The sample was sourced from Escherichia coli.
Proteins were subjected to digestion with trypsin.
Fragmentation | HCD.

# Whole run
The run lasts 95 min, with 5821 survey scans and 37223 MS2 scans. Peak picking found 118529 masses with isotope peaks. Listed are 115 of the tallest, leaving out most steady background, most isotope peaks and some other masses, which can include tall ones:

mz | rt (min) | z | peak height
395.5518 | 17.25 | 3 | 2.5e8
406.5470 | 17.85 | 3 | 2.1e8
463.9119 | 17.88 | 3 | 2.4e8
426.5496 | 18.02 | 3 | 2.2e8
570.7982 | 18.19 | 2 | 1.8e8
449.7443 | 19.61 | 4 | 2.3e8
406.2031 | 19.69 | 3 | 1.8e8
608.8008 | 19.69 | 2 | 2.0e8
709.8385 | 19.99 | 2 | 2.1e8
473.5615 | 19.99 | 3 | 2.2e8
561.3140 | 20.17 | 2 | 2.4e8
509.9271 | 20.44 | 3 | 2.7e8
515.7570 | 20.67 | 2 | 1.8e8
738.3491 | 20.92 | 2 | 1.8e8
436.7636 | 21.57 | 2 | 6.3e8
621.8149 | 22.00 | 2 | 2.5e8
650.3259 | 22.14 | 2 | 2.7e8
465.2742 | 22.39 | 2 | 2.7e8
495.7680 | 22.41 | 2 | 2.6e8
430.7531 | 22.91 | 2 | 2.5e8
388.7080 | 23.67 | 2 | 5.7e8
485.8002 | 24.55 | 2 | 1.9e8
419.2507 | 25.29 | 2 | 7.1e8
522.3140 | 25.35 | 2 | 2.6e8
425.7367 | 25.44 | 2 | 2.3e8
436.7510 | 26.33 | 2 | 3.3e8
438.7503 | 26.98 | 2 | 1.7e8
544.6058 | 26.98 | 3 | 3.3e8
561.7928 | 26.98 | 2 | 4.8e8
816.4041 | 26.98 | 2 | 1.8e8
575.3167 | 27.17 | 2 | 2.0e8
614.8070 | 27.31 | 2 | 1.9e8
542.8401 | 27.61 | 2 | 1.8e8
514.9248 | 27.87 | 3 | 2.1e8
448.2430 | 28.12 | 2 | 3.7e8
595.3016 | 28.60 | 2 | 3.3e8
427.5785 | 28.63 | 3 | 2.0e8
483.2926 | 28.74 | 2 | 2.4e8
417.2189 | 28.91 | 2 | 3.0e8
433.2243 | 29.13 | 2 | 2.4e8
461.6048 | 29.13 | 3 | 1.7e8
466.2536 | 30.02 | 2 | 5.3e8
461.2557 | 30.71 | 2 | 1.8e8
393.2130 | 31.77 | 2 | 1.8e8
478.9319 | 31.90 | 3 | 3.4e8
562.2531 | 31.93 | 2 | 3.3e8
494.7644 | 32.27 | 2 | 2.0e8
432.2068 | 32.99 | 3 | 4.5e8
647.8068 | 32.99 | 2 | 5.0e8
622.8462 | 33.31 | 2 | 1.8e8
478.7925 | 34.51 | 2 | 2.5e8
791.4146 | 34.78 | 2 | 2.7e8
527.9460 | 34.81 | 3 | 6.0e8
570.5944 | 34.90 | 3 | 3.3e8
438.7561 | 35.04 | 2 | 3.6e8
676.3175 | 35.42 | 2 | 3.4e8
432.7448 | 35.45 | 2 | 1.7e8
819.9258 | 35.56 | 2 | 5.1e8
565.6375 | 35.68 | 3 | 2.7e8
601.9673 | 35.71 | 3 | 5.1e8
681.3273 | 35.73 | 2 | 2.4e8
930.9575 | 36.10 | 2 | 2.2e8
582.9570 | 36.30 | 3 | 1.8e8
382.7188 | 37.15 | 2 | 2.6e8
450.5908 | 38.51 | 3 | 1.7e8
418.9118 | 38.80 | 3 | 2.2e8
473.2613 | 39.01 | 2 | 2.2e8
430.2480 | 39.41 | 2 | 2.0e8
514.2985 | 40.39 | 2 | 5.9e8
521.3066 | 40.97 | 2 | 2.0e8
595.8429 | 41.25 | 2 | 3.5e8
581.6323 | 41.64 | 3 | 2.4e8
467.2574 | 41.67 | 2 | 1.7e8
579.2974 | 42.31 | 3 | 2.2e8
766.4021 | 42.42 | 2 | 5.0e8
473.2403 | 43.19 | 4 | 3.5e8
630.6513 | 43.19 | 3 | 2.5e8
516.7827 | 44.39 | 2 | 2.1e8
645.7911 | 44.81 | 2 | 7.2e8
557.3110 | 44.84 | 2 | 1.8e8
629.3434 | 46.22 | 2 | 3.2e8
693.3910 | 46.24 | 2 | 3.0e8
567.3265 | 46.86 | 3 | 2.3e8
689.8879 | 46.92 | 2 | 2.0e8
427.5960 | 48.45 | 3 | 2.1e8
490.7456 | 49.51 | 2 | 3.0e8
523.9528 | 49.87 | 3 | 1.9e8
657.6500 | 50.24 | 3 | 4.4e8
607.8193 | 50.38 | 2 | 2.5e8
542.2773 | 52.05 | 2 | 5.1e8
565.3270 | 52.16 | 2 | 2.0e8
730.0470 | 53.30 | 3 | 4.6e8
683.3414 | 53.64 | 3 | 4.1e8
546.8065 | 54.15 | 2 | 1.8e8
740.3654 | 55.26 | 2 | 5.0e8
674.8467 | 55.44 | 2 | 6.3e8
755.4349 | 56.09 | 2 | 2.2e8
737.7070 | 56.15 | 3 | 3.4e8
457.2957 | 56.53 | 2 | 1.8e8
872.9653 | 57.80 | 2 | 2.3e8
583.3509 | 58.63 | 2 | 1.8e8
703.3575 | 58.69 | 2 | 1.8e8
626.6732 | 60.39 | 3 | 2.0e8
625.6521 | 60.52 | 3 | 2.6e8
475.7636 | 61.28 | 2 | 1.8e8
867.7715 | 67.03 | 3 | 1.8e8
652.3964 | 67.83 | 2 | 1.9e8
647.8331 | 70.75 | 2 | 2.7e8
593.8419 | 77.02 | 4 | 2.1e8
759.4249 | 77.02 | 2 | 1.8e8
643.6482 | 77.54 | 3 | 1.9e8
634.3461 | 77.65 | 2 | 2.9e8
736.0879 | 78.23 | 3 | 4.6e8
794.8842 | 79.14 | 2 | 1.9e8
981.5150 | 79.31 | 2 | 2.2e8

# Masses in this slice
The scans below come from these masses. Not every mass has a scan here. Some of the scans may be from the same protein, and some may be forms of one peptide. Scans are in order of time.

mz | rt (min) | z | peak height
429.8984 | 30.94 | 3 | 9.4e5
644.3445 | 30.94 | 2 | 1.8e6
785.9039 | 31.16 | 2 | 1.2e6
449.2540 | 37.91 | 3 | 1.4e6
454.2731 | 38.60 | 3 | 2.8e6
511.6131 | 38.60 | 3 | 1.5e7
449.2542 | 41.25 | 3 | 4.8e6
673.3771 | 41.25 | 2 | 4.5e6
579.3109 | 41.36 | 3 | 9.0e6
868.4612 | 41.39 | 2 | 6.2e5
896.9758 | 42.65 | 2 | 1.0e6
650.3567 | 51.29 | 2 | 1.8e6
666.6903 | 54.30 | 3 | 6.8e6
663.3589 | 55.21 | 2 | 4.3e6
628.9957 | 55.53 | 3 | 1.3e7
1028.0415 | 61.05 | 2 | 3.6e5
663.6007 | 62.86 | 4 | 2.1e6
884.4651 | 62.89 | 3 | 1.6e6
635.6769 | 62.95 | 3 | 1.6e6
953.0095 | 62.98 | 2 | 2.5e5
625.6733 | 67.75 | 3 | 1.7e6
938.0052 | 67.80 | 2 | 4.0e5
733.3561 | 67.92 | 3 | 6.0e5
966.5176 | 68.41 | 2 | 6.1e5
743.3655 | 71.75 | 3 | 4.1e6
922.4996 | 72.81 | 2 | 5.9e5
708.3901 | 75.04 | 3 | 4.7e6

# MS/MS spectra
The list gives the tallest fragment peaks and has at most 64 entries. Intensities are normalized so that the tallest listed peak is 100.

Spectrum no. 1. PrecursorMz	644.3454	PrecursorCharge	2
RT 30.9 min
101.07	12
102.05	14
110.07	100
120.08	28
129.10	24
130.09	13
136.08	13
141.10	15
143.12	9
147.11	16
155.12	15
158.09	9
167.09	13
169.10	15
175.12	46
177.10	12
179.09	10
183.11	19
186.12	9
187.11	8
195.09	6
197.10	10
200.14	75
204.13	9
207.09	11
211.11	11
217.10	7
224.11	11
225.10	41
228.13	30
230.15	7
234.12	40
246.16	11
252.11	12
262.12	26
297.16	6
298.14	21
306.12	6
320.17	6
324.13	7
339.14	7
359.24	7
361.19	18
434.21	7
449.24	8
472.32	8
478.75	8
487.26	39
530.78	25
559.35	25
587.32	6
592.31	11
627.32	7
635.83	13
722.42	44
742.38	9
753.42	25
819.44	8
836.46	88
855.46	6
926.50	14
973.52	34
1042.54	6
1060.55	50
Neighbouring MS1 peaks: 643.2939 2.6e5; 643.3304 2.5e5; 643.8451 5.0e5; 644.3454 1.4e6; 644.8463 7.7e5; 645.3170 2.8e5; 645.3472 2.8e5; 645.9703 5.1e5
Annotation: 175.12 y1 | 246.16 y2 | 359.24 y3 | 472.32 y4 | 559.35 y5 | 722.42 y6 | 836.46 y7 | 973.52 y8 | 487.26 y8^2 | 1060.55 y9 | 530.78 y9^2 | 587.32 y10^2 | 228.13 b2 | 1042.54 b9 | 158.09 y1-NH3 | 819.44 y7-NH3 | 478.75 y8-NH3^2 | 211.11 b2-NH3 | 297.16 b3-H2O | 298.14 b3-NH3 | 434.21 b4-H2O | 200.14 a2 | 635.83 precursor-NH3^2 | 197.10 internal SH-CO | 207.09 internal SH-H2O | 224.11 internal HN-CO | 225.10 internal SH | 252.11 internal HN | 339.14 internal SHN | 110.07 imm(H) | 136.08 imm(Y)
Hits:
#1 NLSHNYSLLAR, very high, 99%
From: Dihydropteroate synthase (folP, P0AC13)

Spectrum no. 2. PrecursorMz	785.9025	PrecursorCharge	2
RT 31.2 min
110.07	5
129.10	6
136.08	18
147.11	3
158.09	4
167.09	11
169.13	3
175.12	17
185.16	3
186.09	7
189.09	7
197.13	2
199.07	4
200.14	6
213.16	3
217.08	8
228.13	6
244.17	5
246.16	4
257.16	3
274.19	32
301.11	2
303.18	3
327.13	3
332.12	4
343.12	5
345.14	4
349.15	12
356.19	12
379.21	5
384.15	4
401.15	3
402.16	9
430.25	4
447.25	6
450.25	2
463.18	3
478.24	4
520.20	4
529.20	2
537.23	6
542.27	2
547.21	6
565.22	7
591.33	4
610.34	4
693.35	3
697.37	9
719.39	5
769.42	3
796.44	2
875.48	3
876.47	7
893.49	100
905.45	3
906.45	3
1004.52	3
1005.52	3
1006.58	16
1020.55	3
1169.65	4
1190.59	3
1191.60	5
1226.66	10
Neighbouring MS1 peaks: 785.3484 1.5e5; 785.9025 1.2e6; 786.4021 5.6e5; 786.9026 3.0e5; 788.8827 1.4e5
Annotation: 175.12 y1 | 303.18 y2 | 610.34 y5 | 697.37 y6 | 796.44 y7 | 893.49 y8 | 447.25 y8^2 | 1006.58 y9 | 1226.66 y11 | 217.08 b2 | 345.14 b3 | 402.16 b4 | 565.22 b5 | 158.09 y1-NH3 | 875.48 y8-H2O | 876.47 y8-NH3 | 199.07 b2-H2O | 327.13 b3-H2O | 384.15 b4-H2O | 547.21 b5-H2O | 189.09 a2 | 537.23 a5 | 169.13 internal PV-CO | 186.09 internal QG | 197.13 internal PV | 349.15 internal QGY | 379.21 internal HLQ | 478.24 internal PVSGH | 110.07 imm(H) | 136.08 imm(Y)
Hits:
#1 SEQGYIPVSGHLQR, very high, 99%
From: L-asparaginase 1 (ansA, P0A963)

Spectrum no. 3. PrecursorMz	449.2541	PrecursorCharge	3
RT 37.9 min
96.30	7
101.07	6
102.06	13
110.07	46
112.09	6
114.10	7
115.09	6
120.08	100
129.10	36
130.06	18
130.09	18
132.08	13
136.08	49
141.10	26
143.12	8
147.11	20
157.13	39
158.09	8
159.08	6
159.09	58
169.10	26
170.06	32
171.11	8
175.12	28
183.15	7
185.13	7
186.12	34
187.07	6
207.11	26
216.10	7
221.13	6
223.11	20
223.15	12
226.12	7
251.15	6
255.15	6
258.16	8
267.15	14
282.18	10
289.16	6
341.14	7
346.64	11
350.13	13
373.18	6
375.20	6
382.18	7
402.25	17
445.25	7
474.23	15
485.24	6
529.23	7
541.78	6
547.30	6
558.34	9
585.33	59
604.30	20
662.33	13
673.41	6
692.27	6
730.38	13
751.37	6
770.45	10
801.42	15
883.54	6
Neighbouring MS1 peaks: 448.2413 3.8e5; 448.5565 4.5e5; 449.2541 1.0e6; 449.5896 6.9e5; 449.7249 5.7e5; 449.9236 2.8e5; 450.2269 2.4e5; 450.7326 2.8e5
Annotation: 175.12 y1 | 375.20 y3 | 585.33 y5 | 770.45 y6 | 883.54 y7 | 171.11 b2 | 158.09 y1-NH3 | 143.12 a2 | 102.06 imm(E) | 112.09 imm(R-NH3) | 136.08 imm(Y)
Hits:
#1 LGEYLK[Carbamidomethyl]PLAER, moderate, 75%
From: Glycerol dehydrogenase (gldA, P0A9S5), if the peptide is right

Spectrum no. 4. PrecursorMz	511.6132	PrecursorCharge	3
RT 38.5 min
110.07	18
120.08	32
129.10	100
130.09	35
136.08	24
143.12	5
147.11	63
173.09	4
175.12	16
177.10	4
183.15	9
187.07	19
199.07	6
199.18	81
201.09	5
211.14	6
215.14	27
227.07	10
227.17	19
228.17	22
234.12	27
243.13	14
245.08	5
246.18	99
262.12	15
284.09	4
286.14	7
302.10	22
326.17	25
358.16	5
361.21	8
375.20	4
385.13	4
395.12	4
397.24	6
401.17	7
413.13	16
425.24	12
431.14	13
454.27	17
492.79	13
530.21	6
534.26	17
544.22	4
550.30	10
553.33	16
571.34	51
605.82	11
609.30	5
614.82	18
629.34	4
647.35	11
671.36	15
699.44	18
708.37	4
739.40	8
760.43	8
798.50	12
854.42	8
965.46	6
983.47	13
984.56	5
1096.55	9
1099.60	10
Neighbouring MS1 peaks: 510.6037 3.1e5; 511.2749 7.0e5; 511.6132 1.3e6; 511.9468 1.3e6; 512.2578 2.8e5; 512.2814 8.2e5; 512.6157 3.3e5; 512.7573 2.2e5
Annotation: -
Hits: no peptide assigned

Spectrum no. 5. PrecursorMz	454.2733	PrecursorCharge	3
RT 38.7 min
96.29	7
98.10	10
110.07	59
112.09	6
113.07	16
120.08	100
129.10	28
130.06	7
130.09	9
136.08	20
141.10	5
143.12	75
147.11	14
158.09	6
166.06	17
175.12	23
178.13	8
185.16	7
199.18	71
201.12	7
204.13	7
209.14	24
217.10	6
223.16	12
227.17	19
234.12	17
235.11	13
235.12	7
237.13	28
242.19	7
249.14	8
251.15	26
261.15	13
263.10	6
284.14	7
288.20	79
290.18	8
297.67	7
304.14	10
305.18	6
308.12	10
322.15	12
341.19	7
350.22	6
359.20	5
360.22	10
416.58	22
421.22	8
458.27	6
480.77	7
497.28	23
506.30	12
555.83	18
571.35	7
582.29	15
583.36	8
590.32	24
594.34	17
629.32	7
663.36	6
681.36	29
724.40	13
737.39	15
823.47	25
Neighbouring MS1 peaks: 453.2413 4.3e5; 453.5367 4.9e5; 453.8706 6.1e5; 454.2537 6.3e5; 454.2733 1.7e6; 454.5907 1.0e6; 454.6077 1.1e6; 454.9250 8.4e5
Annotation: 175.12 y1 | 288.20 y2 | 629.32 y5 | 506.30 y8^2 | 555.83 y9^2 | 416.58 y10^3 | 251.15 b2 | 350.22 b3 | 158.09 y1-NH3 | 223.16 a2 | 110.07 imm(H) | 112.09 imm(R-NH3)
Hits:
#1 LHVLLRPEDLR, very high, 99%
From: Spermidine/putrescine import ATP-binding protein PotA (potA, P69876)

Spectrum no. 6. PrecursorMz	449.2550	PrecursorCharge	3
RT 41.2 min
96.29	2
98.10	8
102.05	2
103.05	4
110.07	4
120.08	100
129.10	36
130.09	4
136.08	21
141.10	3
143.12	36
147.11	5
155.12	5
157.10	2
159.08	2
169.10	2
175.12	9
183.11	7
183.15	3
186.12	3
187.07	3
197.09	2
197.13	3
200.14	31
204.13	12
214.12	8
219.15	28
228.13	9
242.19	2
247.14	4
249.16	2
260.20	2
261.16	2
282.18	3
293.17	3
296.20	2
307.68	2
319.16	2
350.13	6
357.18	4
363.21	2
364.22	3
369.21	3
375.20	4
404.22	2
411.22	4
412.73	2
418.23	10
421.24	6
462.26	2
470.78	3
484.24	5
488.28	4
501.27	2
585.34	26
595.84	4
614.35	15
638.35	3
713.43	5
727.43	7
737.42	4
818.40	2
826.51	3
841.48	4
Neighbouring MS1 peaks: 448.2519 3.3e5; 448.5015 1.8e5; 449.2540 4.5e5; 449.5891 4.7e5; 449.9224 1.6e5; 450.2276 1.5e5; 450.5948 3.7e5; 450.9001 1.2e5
Annotation: 175.12 y1 | 375.20 y3 | 488.28 y4 | 585.34 y5 | 293.17 y5^2 | 713.43 y6 | 826.51 y7 | 228.13 b2 | 357.18 b3 | 143.12 a1 | 200.14 a2 | 282.18 internal PLA | 350.13 internal GEY | 411.22 internal PLAE | 102.05 imm(E) | 136.08 imm(Y)
Hits:
#1 [Carbamidomethyl]-LGEYLKPLAER, moderate, 70%
From: Glycerol dehydrogenase (gldA, P0A9S5), if the peptide is right

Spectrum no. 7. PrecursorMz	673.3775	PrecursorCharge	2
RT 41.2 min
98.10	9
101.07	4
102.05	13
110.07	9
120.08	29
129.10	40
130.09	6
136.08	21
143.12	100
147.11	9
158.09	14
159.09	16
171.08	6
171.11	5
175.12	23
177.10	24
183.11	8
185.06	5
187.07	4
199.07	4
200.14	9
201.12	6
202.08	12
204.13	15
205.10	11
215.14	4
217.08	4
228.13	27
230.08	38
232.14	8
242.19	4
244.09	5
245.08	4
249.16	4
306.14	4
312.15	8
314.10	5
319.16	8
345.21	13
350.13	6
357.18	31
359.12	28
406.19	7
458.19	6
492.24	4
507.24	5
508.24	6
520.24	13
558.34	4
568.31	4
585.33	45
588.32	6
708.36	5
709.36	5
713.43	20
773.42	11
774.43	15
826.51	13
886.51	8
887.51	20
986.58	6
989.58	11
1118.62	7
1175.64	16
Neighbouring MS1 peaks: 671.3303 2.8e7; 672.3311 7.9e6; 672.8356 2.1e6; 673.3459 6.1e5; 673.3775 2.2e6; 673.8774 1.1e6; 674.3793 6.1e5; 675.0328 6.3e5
Annotation: 175.12 y1 | 585.33 y5 | 713.43 y6 | 826.51 y7 | 989.58 y8 | 1118.62 y9 | 1175.64 y10 | 588.32 y10^2 | 171.11 b1 | 228.13 b2 | 357.18 b3 | 520.24 b4 | 158.09 y1-NH3 | 568.31 y5-NH3 | 143.12 a1 | 200.14 a2 | 492.24 a4 | 187.07 internal GE | 242.19 internal LK | 350.13 internal GEY | 102.05 imm(E) | 136.08 imm(Y)
Hits:
#1 [Carbamidomethyl]-LGEYLKPLAER, high, 85%
From: Glycerol dehydrogenase (gldA, P0A9S5)

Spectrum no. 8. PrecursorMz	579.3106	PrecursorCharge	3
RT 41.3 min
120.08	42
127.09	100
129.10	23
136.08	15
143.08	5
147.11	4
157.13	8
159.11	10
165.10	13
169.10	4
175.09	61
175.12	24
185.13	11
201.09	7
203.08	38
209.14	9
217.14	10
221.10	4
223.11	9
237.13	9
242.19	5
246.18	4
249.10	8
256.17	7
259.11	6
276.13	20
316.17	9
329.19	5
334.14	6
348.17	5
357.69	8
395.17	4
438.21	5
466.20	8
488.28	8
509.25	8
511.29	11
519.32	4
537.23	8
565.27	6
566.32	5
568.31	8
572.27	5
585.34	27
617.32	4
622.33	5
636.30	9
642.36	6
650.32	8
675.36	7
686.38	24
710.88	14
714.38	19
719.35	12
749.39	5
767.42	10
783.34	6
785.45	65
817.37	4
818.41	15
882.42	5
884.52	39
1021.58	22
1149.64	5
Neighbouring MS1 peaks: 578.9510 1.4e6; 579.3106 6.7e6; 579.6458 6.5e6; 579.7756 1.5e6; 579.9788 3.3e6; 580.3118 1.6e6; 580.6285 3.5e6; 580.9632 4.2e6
Annotation: 175.12 y1 | 488.28 y4 | 585.34 y5 | 686.38 y6 | 785.45 y7 | 884.52 y8 | 1021.58 y9 | 511.29 y9^2 | 1149.64 y10 | 675.36 y12^2 | 710.88 y13^2 | 767.42 y14^2 | 203.08 b2 | 316.17 b3 | 568.31 y5-NH3 | 566.32 y10-H2O^2 | 175.09 a2 | 143.08 internal AA | 157.13 internal LA-CO | 169.10 internal PA | 185.13 internal LA | 201.09 internal AE | 209.14 internal HV-CO | 237.13 internal HV | 256.17 internal LAA | 395.17 internal EQH | 466.20 internal AEQH
Hits:
#1 AMLAAEQHVVTPALER, very high, 99%
From: Glycerol dehydrogenase (gldA, P0A9S5)

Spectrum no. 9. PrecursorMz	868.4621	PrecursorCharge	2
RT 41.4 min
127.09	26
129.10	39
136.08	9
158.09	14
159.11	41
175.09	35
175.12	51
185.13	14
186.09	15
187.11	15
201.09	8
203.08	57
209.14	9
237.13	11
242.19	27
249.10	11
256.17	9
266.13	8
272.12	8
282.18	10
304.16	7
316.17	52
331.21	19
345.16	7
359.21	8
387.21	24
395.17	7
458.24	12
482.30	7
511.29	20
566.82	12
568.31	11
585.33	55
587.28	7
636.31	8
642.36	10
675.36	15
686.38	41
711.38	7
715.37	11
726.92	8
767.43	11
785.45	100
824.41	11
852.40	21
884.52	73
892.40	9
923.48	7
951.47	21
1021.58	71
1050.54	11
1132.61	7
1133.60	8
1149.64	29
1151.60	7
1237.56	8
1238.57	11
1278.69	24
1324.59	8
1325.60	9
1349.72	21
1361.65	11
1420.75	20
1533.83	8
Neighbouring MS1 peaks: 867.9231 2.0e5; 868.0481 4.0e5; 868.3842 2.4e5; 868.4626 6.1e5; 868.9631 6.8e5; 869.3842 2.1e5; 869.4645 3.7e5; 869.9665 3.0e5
Same neutral mass as scan 8, in a different charge state and at about the same time. The peaks in common include scan 8's y6, y7, y8, y9, y9^2, y10, y12^2 and y14^2.
Annotation: 175.12 y1 | 304.16 y2 | 585.33 y5 | 686.38 y6 | 785.45 y7 | 884.52 y8 | 1021.58 y9 | 511.29 y9^2 | 1149.64 y10 | 1278.69 y11 | 1349.72 y12 | 675.36 y12^2 | 1420.75 y13 | 1533.83 y14 | 767.43 y14^2 | 203.08 b2 | 316.17 b3 | 387.21 b4 | 458.24 b5 | 587.28 b6 | 852.40 b8 | 951.47 b9 | 1050.54 b10 | 1151.60 b11 | 158.09 y1-NH3 | 568.31 y5-NH3 | 1132.61 y10-NH3 | 566.82 y10-NH3^2 | 175.09 a2 | 359.21 a4 | 824.41 a8 | 923.48 a9 | 185.13 internal LA | 201.09 internal AE | 209.14 internal HV-CO | 237.13 internal HV | 256.17 internal LAA | 266.13 internal QH | 272.12 internal AAE | 282.18 internal PAL | 395.17 internal EQH | 1133.60 y10-NH3 isotope
Hits:
#1 AMLAAEQHVVTPALER, very high, 99%
From: Glycerol dehydrogenase (gldA, P0A9S5)

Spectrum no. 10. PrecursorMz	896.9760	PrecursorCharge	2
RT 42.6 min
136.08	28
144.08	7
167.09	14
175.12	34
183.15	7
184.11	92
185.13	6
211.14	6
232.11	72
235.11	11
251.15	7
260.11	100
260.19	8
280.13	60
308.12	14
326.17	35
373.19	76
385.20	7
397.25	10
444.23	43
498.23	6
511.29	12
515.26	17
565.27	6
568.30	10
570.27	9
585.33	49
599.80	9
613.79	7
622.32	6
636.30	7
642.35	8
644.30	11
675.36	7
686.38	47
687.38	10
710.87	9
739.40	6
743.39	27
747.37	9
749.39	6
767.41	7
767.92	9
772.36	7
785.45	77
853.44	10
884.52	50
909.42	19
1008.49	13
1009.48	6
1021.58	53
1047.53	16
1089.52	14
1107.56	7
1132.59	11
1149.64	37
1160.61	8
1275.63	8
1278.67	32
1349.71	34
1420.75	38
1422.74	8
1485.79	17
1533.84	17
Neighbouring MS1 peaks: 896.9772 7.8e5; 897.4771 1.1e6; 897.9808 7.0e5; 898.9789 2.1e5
Relative to scan 8, this peptide measures about 57.03 Da heavier. Shared peaks include scan 8's y6, y7, y8, y9, y9^2, y10, y12^2 and y14^2. Moved by the same mass: that scan's b2 to 260.11, b3 to 373.19.
Annotation: 175.12 y1 | 585.33 y5 | 686.38 y6 | 785.45 y7 | 884.52 y8 | 1021.58 y9 | 511.29 y9^2 | 1149.64 y10 | 1278.67 y11 | 1349.71 y12 | 675.36 y12^2 | 1420.75 y13 | 1533.84 y14 | 767.41 y14^2 | 260.11 b2 | 373.19 b3 | 444.23 b4 | 515.26 b5 | 644.30 b6 | 772.36 b7 | 909.42 b8 | 1008.49 b9 | 1107.56 b10 | 568.30 y5-NH3 | 232.11 a2 | 185.13 internal LA | 385.20 internal LAAE | 767.92 y14^2 isotope
Hits:
#1 [Carbamidomethyl]-AMLAAEQHVVTPALER, moderate, 65%
#2 AM[Carbamidomethyl]LAAEQHVVTPALER, very low, 5%
Positional isomers that this scan does not fully resolve.
From: Glycerol dehydrogenase (gldA, P0A9S5), if the peptide is right

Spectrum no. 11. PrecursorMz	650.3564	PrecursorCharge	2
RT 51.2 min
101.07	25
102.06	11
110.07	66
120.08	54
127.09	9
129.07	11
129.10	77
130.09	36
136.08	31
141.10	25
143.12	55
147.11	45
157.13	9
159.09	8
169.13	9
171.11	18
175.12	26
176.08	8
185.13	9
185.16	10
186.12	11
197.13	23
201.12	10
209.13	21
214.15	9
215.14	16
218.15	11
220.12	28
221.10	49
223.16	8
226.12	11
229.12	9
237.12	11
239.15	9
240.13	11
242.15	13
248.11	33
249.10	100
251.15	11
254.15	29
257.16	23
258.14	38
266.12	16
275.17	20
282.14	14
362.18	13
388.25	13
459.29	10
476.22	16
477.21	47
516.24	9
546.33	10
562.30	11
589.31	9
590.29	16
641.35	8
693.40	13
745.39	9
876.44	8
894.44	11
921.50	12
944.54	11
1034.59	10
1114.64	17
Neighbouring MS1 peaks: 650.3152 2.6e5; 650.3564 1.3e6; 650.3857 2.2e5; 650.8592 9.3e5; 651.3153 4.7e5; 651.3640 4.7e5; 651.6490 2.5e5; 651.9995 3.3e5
Annotation: 147.11 y1 | 275.17 y2 | 388.25 y3 | 459.29 y4 | 546.33 y5 | 693.40 y6 | 921.50 y8 | 1034.59 y9 | 266.12 b2 | 129.10 y1-H2O | 130.09 y1-NH3 | 257.16 y2-H2O | 258.14 y2-NH3 | 248.11 b2-H2O | 249.10 b2-NH3 | 362.18 b3-NH3 | 476.22 b4-H2O | 477.21 b4-NH3 | 589.31 b5-H2O | 590.29 b5-NH3 | 894.44 b8-H2O | 101.07 a1 | 641.35 precursor-H2O^2 | 157.13 internal AL-CO | 185.13 internal AL | 201.12 internal LD-CO | 214.15 internal LQ-CO | 223.16 internal HL-CO | 229.12 internal LD | 242.15 internal LQ | 251.15 internal HL | 110.07 imm(H) | 120.08 imm(F)
Hits:
#1 QHLDIFSALQK, very high, 99%
From: Uncharacterized HTH-type transcriptional regulator YdfH (ydfH, P0ACM3)

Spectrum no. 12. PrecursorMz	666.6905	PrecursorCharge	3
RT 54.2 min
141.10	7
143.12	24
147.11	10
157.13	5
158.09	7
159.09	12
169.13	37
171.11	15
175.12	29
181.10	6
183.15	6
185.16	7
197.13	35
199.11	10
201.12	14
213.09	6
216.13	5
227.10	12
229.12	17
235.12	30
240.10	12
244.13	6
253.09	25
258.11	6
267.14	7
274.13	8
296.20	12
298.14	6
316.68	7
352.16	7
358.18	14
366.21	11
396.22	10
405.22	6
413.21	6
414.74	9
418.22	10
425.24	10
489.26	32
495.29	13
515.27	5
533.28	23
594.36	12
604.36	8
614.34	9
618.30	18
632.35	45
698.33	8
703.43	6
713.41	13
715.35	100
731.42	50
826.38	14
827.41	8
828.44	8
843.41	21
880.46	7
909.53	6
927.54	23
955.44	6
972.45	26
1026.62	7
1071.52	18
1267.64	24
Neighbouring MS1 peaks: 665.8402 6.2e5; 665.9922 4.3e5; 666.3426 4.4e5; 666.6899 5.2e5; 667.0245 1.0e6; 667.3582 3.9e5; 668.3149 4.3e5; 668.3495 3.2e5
Annotation: 175.12 y1 | 418.22 y3 | 489.26 y4 | 618.30 y5 | 715.35 y6 | 358.18 y6^2 | 843.41 y7 | 972.45 y8 | 1071.52 y9 | 1267.64 y11 | 235.12 b2 | 405.22 b4 | 533.28 b5 | 267.14 b5^2 | 632.35 b6 | 316.68 b6^2 | 731.42 b7 | 366.21 b7^2 | 414.74 b8^2 | 927.54 b9 | 1026.62 b10 | 158.09 y1-NH3 | 698.33 y6-NH3 | 826.38 y7-NH3 | 413.21 y7-H2O^2 | 274.13 b3-H2O | 515.27 b5-H2O | 614.34 b6-H2O | 713.41 b7-H2O | 909.53 b9-H2O | 703.43 a7 | 143.12 internal GL-CO | 169.13 internal VP-CO | 171.11 internal GL | 197.13 internal VP | 199.11 internal PE-CO | 201.12 internal VE-CO | 227.10 internal PE | 229.12 internal VE | 240.10 internal EQ-H2O | 258.11 internal EQ | 296.20 internal VVP | 298.14 internal PEA | 396.22 internal PGLQ | 425.24 internal PVVE | 495.29 internal PGLQV | 594.36 internal PGLQVV | 159.09 imm(W)
Hits:
#1 HPGLQVVPVVEQPEAGWR, very high, 99%
From: NAD(P)H-flavin reductase (fre, P0AEN3)

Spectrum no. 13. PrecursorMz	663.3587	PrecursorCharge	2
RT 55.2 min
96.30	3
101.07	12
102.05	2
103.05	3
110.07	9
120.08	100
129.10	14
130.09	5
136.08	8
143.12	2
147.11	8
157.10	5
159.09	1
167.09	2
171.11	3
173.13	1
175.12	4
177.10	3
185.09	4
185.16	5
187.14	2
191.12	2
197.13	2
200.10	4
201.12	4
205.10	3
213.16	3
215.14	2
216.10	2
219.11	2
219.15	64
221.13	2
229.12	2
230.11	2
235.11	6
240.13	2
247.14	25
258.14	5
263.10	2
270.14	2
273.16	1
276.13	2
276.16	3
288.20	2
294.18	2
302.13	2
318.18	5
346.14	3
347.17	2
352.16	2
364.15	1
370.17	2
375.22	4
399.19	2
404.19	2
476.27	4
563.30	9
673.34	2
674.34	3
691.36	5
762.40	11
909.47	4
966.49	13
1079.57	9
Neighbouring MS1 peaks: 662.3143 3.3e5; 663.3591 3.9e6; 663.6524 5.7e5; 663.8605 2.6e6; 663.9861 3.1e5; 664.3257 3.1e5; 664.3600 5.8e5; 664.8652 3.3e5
Annotation: 147.11 y1 | 276.16 y2 | 375.22 y3 | 476.27 y4 | 563.30 y5 | 691.36 y6 | 762.40 y7 | 909.47 y8 | 966.49 y9 | 1079.57 y10 | 247.14 b2 | 129.10 y1-H2O | 130.09 y1-NH3 | 258.14 y2-H2O | 674.34 y6-NH3 | 219.15 a2 | 143.12 internal LG-CO | 171.11 internal LG | 173.13 internal TV-CO | 177.10 internal GF-CO | 185.16 internal VL-CO | 191.12 internal FA-CO | 200.10 internal AQ | 201.12 internal TV | 205.10 internal GF | 213.16 internal VL | 216.10 internal QS | 219.11 internal FA | 229.12 internal VE | 318.18 internal LGF | 347.17 internal FAQ | 404.19 internal GFAQ | 101.07 imm(Q) | 102.05 imm(E) | 120.08 imm(F)
Hits:
#1 FVLGFAQSTVEK, very high, 99%
From: Glycerol dehydrogenase (gldA, P0A9S5)

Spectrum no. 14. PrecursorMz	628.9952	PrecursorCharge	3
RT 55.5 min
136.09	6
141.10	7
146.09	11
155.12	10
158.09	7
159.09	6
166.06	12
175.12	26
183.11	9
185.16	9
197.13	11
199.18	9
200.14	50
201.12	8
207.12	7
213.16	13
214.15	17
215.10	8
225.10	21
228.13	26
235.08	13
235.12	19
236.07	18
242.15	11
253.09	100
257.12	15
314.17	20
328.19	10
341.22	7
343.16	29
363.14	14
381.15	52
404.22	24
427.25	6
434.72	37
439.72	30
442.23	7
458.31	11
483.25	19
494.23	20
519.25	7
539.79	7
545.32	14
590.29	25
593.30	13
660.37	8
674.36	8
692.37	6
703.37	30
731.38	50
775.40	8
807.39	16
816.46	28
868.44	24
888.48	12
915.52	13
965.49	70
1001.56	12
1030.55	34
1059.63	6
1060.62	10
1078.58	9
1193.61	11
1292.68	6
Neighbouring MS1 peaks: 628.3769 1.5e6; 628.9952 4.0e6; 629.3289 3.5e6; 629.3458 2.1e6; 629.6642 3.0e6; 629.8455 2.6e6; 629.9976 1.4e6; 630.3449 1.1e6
Annotation: 175.12 y1 | 545.32 y4 | 674.36 y5 | 731.38 y6 | 868.44 y7 | 434.72 y7^2 | 965.49 y8 | 483.25 y8^2 | 1078.58 y9 | 539.79 y9^2 | 1193.61 y10 | 1292.68 y11 | 253.09 b2 | 381.15 b3 | 494.23 b4 | 593.30 b5 | 692.37 b6 | 807.39 b7 | 158.09 y1-NH3 | 235.08 b2-H2O | 363.14 b3-H2O | 225.10 a2 | 185.16 internal IV-CO | 207.12 internal PH-CO | 213.16 internal IV | 214.15 internal QI-CO | 215.10 internal VD | 235.12 internal PH | 242.15 internal QI | 314.17 internal VVD | 328.19 internal VDI | 341.22 internal QIV | 427.25 internal IVVD | 159.09 imm(W)
Hits:
#1 DHQIVVDIPHGEAWLR, very high, 99%
From: NAD(P)H-flavin reductase (fre, P0AEN3)

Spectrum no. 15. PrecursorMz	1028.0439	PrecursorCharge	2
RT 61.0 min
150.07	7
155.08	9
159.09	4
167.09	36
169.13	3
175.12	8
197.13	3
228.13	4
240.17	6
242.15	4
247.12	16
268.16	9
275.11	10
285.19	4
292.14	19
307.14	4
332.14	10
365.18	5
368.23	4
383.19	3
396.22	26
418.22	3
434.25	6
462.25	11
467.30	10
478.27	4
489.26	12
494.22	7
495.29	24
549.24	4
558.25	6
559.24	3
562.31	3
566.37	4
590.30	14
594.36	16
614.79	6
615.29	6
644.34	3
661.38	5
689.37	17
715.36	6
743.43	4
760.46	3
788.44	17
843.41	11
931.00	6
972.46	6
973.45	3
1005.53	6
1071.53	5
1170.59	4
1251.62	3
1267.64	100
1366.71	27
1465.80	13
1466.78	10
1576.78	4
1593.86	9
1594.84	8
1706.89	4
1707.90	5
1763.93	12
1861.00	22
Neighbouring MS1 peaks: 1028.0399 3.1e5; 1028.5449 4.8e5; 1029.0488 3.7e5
Against scan 12, the neutral mass is about 57.02 Da heavier. Shared peaks include scan 12's y1, y3, y4, y6, y7, y8, y9 and y11. Shifted by that mass: that scan's b2 to 292.14, b4 to 462.25, b5 to 590.30, b6 to 689.37, b7 to 788.44.
Annotation: 175.12 y1 | 418.22 y3 | 489.26 y4 | 715.36 y6 | 843.41 y7 | 972.46 y8 | 1071.53 y9 | 1170.59 y10 | 1267.64 y11 | 1366.71 y12 | 1465.80 y13 | 1593.86 y14 | 1706.89 y15 | 1763.93 y16 | 1861.00 y17 | 931.00 y17^2 | 292.14 b2 | 462.25 b4 | 590.30 b5 | 689.37 b6 | 788.44 b7 | 167.09 a1 | 434.25 a4 | 562.31 a5 | 661.38 a6 | 155.08 internal PG | 169.13 internal VP-CO | 197.13 internal VP | 228.13 internal QV | 242.15 internal LQ | 268.16 internal PGL | 396.22 internal PGLQ | 495.29 internal PGLQV | 594.36 internal PGLQVV | 159.09 imm(W) | 1707.90 y15 isotope
Hits:
#1 H[Carbamidomethyl]PGLQVVPVVEQPEAGWR, low, 60%
#2 [Carbamidomethyl]-HPGLQVVPVVEQPEAGWR, very low, 30%
Positional isomers that this scan does not fully resolve.
From: NAD(P)H-flavin reductase (fre, P0AEN3)

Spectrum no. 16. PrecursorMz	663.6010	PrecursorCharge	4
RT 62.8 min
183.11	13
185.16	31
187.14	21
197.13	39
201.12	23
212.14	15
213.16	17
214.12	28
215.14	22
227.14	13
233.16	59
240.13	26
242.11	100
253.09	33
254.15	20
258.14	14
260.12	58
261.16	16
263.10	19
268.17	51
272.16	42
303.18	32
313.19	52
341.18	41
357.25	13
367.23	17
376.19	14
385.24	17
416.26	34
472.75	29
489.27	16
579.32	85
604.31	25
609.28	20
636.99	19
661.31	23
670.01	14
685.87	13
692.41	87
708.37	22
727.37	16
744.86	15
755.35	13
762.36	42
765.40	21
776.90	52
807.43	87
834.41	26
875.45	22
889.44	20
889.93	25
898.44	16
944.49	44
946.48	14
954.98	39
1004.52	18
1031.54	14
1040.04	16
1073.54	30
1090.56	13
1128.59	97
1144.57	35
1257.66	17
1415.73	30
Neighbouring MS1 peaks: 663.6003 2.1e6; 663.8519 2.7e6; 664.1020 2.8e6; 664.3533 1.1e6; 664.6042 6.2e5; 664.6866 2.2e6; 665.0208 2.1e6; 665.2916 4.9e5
Annotation: 303.18 y3 | 416.26 y4 | 579.32 y5 | 692.41 y6 | 807.43 y7 | 944.49 y8 | 472.75 y8^2 | 1073.54 y9 | 1144.57 y10 | 1257.66 y11 | 1415.73 y13 | 708.37 y13^2 | 776.90 y14^2 | 834.41 y15^2 | 898.44 y16^2 | 954.98 y17^2 | 636.99 y17^3 | 1004.52 y18^2 | 670.01 y18^3 | 1040.04 y19^2 | 1090.56 y20^2 | 727.37 y20^3 | 260.12 b3 | 889.44 y16-H2O^2 | 889.93 y16-NH3^2 | 242.11 b3-H2O | 341.18 b4-H2O | 183.11 internal TV-H2O | 185.16 internal VL-CO | 187.14 internal LT-CO | 197.13 internal LT-H2O | 201.12 internal TV | 213.16 internal VL | 215.14 internal LT | 240.13 internal GTV-H2O | 253.09 internal DH | 254.15 internal TAV-H2O | 258.14 internal GTV | 272.16 internal TAV | 385.24 internal VLTA
Hits:
#1 TGTVLTAVLQDHGTLAEHDIYIAGR, very high, 99%
From: NAD(P)H-flavin reductase (fre, P0AEN3)

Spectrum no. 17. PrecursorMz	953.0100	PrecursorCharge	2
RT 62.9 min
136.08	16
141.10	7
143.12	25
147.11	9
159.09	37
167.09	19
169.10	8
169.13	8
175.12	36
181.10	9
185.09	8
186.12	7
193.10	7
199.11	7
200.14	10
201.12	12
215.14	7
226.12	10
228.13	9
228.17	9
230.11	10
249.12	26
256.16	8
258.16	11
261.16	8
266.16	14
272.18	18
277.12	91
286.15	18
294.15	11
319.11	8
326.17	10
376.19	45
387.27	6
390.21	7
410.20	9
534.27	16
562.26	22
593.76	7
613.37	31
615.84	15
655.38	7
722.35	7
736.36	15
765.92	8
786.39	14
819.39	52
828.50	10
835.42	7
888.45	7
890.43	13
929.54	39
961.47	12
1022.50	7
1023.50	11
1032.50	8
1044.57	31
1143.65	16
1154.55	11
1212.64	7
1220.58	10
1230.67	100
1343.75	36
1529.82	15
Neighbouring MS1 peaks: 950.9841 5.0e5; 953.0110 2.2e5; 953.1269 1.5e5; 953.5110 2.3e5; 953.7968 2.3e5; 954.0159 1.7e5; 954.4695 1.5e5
Annotation: 175.12 y1 | 387.27 y3 | 613.37 y5 | 828.50 y7 | 929.54 y8 | 1044.57 y9 | 1143.65 y10 | 1230.67 y11 | 615.84 y11^2 | 1343.75 y12 | 1529.82 y13 | 277.12 b2 | 376.19 b3 | 562.26 b4 | 1212.64 y11-H2O | 249.12 a2 | 534.27 a4 | 201.12 internal IS | 258.16 internal VW-CO | 286.15 internal VW | 326.17 internal PEV | 159.09 imm(W)
Hits:
#1 FEVWISVDTSKPEVIR, very high, 99%
From: Dihydropteroate synthase (folP, P0AC13)

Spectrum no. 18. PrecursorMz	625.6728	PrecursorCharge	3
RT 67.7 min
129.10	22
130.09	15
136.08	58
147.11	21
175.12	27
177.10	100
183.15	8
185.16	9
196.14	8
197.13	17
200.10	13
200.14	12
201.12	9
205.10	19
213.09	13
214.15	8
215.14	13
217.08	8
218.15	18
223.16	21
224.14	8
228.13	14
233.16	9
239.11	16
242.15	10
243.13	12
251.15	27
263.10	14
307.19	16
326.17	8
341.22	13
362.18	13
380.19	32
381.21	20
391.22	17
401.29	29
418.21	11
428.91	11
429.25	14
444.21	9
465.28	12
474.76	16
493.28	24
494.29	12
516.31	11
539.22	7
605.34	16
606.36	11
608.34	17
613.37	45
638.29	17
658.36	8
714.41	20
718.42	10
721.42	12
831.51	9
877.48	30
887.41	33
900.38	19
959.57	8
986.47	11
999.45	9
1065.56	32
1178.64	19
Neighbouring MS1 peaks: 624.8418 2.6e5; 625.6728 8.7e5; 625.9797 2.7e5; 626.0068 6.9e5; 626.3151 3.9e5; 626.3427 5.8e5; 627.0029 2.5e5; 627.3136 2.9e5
Annotation: 147.11 y1 | 218.15 y2 | 381.21 y3 | 608.34 y5 | 721.42 y6 | 1065.56 y10 | 1178.64 y11 | 658.36 y12^2 | 205.10 b2 | 129.10 y1-H2O | 130.09 y1-NH3 | 200.14 y2-H2O | 201.12 y2-NH3 | 177.10 a2 | 242.15 internal IGA | 341.22 internal INL | 362.18 internal ELH-H2O | 380.19 internal ELH | 444.21 internal SEIN | 493.28 internal IELH | 136.08 imm(Y)
Hits:
#1 GFIELHIGASEINLYAK, very high, 99%
From: NAD(P)H-flavin reductase (fre, P0AEN3)

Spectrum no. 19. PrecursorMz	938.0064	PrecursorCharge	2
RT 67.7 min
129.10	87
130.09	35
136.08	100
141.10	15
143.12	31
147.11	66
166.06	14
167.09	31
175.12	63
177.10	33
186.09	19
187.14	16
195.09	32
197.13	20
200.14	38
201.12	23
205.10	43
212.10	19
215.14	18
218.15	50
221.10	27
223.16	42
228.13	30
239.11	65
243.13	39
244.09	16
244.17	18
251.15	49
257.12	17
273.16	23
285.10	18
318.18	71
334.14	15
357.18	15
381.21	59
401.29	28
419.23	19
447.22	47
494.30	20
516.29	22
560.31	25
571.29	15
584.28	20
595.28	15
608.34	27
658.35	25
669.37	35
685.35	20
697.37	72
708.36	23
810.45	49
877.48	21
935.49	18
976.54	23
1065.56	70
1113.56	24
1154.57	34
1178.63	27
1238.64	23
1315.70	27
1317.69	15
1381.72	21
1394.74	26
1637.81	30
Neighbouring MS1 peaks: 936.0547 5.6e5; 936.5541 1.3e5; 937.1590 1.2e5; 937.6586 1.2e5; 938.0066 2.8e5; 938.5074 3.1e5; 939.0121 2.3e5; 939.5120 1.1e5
Same neutral mass as scan 18, in a different charge state and at about the same time. Shared peaks include scan 18's b2, y1, y2, y3, y5, y10, y11 and y12^2.
Annotation: 147.11 y1 | 218.15 y2 | 381.21 y3 | 494.30 y4 | 608.34 y5 | 1065.56 y10 | 1178.63 y11 | 1315.70 y12 | 658.35 y12^2 | 205.10 b2 | 318.18 b3 | 447.22 b4 | 560.31 b5 | 697.37 b6 | 810.45 b7 | 1154.57 b11 | 1381.72 b13 | 129.10 y1-H2O | 130.09 y1-NH3 | 200.14 y2-H2O | 201.12 y2-NH3 | 177.10 a2 | 419.23 a4 | 669.37 a6 | 215.14 internal IE-CO | 223.16 internal LH-CO | 228.13 internal IN | 243.13 internal IE | 251.15 internal LH | 357.18 internal EIN | 136.08 imm(Y)
Hits:
#1 GFIELHIGASEINLYAK, very high, 99%
From: NAD(P)H-flavin reductase (fre, P0AEN3)

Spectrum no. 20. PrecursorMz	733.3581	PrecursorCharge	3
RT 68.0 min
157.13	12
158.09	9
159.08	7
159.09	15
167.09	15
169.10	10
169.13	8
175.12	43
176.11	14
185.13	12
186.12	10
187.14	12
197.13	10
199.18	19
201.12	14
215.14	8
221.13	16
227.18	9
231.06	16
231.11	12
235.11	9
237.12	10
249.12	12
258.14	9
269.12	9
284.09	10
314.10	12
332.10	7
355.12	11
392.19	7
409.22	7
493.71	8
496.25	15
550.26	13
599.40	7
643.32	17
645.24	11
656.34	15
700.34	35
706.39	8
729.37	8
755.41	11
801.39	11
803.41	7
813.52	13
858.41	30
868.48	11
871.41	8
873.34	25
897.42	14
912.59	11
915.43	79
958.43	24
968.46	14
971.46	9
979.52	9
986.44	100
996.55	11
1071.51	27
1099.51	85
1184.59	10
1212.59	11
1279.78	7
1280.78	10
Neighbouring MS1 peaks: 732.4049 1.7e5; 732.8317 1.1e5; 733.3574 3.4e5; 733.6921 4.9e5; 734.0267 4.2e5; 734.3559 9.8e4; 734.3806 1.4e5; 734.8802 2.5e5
Annotation: 175.12 y1 | 409.22 y3 | 496.25 y4 | 643.32 y5 | 700.34 y6 | 801.39 y7 | 858.41 y8 | 915.43 y9 | 231.06 b2 | 645.24 b5 | 873.34 b7 | 493.71 b8^2 | 1099.51 b9 | 550.26 b9^2 | 1212.59 b10 | 158.09 y1-NH3 | 392.19 y3-NH3 | 897.42 y9-H2O | 968.46 y10-H2O | 332.10 a3 | 1071.51 a9 | 1184.59 a10 | 157.13 internal IA-CO | 159.08 internal GT | 185.13 internal IA | 199.18 internal IL-CO | 227.18 internal IL | 235.11 internal FS
Hits:
#1 DDEERPMILIAGGTGFSYAR, very high, 99%
From: NAD(P)H-flavin reductase (fre, P0AEN3)

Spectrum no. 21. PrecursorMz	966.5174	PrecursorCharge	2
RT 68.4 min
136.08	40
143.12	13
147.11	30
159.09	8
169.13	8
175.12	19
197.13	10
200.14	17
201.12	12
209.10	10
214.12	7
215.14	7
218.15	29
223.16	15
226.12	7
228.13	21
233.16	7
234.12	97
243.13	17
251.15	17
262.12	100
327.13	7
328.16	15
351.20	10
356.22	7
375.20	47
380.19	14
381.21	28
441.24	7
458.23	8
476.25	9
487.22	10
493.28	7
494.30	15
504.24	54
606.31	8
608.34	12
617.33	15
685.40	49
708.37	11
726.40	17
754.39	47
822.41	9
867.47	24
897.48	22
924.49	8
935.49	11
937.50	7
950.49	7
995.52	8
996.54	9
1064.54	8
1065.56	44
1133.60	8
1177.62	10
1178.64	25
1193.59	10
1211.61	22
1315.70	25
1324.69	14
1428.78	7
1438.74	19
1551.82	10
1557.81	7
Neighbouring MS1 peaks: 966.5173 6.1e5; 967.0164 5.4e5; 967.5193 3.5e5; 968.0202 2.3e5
Compared with scan 19, the neutral mass is about 57.02 Da heavier. Recurring here: that scan's y1, y2, y3, y4, y5, y10, y11 and y12. Moved by the same mass: that scan's b2 to 262.12, b3 to 375.20, b4 to 504.24, b5 to 617.33, b6 to 754.39.
Annotation: 147.11 y1 | 218.15 y2 | 381.21 y3 | 494.30 y4 | 608.34 y5 | 937.50 y8 | 1065.56 y10 | 1178.64 y11 | 1315.70 y12 | 1428.78 y13 | 262.12 b2 | 375.20 b3 | 504.24 b4 | 617.33 b5 | 754.39 b6 | 867.47 b7 | 924.49 b8 | 995.52 b9 | 1211.61 b11 | 606.31 b11^2 | 1324.69 b12 | 1438.74 b13 | 1551.82 b14 | 200.14 y2-H2O | 201.12 y2-NH3 | 1064.54 b10-H2O | 1193.59 b11-H2O | 234.12 a2 | 476.25 a4 | 726.40 a6 | 215.14 internal IE-CO | 223.16 internal LH-CO | 228.13 internal IN | 243.13 internal IE | 251.15 internal LH | 356.22 internal IEL | 380.19 internal ELH | 493.28 internal IELH | 136.08 imm(Y)
Hits:
#1 [Carbamidomethyl]-GFIELHIGASEINLYAK, moderate, 70%
From: NAD(P)H-flavin reductase (fre, P0AEN3), if the peptide is right

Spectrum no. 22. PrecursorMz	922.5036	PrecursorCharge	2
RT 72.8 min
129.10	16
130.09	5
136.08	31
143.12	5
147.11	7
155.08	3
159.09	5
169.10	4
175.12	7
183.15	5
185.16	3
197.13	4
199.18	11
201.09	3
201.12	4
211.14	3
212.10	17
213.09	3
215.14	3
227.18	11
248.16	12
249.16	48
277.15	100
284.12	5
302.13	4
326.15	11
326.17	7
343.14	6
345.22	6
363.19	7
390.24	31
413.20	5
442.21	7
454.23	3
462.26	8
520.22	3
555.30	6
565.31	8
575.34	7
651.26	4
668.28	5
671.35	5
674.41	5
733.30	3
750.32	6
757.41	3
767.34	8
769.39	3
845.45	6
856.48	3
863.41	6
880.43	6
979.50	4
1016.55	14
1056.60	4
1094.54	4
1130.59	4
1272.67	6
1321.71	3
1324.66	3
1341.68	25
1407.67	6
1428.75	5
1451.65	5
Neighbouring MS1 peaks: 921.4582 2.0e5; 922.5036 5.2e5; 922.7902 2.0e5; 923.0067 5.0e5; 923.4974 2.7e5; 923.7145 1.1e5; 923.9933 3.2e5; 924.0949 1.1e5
Annotation: 147.11 y1 | 248.16 y2 | 363.19 y3 | 462.26 y4 | 575.34 y5 | 674.41 y6 | 1016.55 y9 | 1130.59 y10 | 1341.68 y12 | 671.35 y12^2 | 277.15 b2 | 390.24 b3 | 129.10 y1-H2O | 130.09 y1-NH3 | 1324.66 y12-NH3 | 249.16 a2 | 183.15 internal LP-CO | 199.18 internal LL-CO | 211.14 internal LP | 212.10 internal PN | 227.18 internal LL | 326.15 internal PNN | 343.14 internal PNM | 442.21 internal PNMV | 555.30 internal PNMVI | 668.28 internal PNNPNM | 136.08 imm(Y)
Hits:
#1 YLLLPNNPNMVIVDTK, very high, 99%
From: Glycerol dehydrogenase (gldA, P0A9S5)

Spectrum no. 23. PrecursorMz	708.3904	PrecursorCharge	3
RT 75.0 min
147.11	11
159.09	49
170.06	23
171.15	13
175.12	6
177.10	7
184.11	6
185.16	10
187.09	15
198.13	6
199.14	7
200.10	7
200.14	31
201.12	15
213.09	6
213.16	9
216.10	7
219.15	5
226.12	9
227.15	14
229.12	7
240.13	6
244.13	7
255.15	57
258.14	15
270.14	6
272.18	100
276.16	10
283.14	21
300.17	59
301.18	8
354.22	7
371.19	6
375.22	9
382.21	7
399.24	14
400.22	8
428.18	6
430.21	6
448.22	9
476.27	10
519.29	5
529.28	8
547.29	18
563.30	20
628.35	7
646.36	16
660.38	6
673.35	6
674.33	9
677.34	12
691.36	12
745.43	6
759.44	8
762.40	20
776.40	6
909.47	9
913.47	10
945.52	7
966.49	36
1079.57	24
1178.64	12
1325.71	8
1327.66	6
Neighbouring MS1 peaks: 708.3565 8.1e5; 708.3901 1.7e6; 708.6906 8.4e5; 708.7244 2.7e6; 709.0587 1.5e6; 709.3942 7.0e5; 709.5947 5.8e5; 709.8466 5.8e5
Relative to scan 13, the neutral mass is about 797.45 Da heavier. Shared peaks include that scan's y3, y4, y5, y6, y7, y8, y9 and y10.
Annotation: 147.11 y1 | 276.16 y2 | 375.22 y3 | 476.27 y4 | 563.30 y5 | 691.36 y6 | 762.40 y7 | 909.47 y8 | 966.49 y9 | 1079.57 y10 | 1178.64 y11 | 1325.71 y12 | 300.17 b2 | 399.24 b3 | 945.52 b8 | 258.14 y2-H2O | 673.35 y6-H2O | 674.33 y6-NH3 | 776.40 y14-NH3^2 | 272.18 a2 | 171.15 internal VV-CO | 185.16 internal LV-CO | 199.14 internal VV | 200.10 internal AQ | 201.12 internal TV | 213.16 internal LV | 216.10 internal QS | 229.12 internal VE | 244.13 internal DK | 371.19 internal VVGD | 400.22 internal VGDK | 448.22 internal GDKF | 159.09 imm(W)
Hits:
#1 WLVVGDKFVLGFAQSTVEK, very high, 99%
From: Glycerol dehydrogenase (gldA, P0A9S5)

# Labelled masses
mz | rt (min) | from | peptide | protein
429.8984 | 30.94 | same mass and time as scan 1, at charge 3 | NLSHNYSLLAR | folP
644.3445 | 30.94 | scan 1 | NLSHNYSLLAR | folP
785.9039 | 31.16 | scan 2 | SEQGYIPVSGHLQR | ansA
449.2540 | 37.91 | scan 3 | LGEYLK[Carbamidomethyl]PLAER (uncertain) | gldA, if the peptide is right
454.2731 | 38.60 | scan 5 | LHVLLRPEDLR | potA
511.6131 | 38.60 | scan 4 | no label | -
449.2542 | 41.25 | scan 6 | [Carbamidomethyl]-LGEYLKPLAER (uncertain) | gldA, if the peptide is right
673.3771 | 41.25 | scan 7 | [Carbamidomethyl]-LGEYLKPLAER | gldA
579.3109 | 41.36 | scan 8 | AMLAAEQHVVTPALER | gldA
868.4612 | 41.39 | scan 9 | AMLAAEQHVVTPALER | gldA
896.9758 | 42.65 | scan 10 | [Carbamidomethyl]-AMLAAEQHVVTPALER (uncertain) | gldA, if the peptide is right
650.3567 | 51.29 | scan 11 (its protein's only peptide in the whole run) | QHLDIFSALQK | ydfH (rests on one peptide)
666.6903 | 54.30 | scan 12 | HPGLQVVPVVEQPEAGWR | fre
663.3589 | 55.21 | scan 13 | FVLGFAQSTVEK | gldA
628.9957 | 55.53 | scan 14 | DHQIVVDIPHGEAWLR | fre
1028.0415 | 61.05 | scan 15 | H[Carbamidomethyl]PGLQVVPVVEQPEAGWR (site uncertain) | fre
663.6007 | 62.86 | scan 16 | TGTVLTAVLQDHGTLAEHDIYIAGR | fre
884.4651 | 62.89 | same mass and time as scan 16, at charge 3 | TGTVLTAVLQDHGTLAEHDIYIAGR | fre
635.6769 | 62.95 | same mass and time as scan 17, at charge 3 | FEVWISVDTSKPEVIR | folP
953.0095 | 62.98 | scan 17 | FEVWISVDTSKPEVIR | folP
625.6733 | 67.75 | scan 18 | GFIELHIGASEINLYAK | fre
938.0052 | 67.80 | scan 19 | GFIELHIGASEINLYAK | fre
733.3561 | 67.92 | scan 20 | DDEERPMILIAGGTGFSYAR | fre
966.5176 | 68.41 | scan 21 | [Carbamidomethyl]-GFIELHIGASEINLYAK (uncertain) | fre, if the peptide is right
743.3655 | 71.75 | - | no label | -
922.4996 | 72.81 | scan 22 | YLLLPNNPNMVIVDTK | gldA
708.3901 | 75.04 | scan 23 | WLVVGDKFVLGFAQSTVEK | gldA

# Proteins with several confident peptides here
- Scans 1 and 17: 2 peptides of Dihydropteroate synthase (folP, P0AC13). These scans cover residues 89-104 and 193-203 of its 282 residues.
- Scans 7, 8, 9, 13, 22 and 23: 5 peptides of Glycerol dehydrogenase (gldA, P0A9S5). These scans cover residues 21-50, 140-155 and 217-232 of its 367 residues. Scans 3, 6 and 10 may belong here too.
- Scans 12, 14, 15, 16, 18, 19 and 20: 5 peptides of NAD(P)H-flavin reductase (fre, P0AEN3). These scans cover residues 59-75, 84-119, 159-176 and 179-203 of its 233 residues. Scan 21 may belong here too.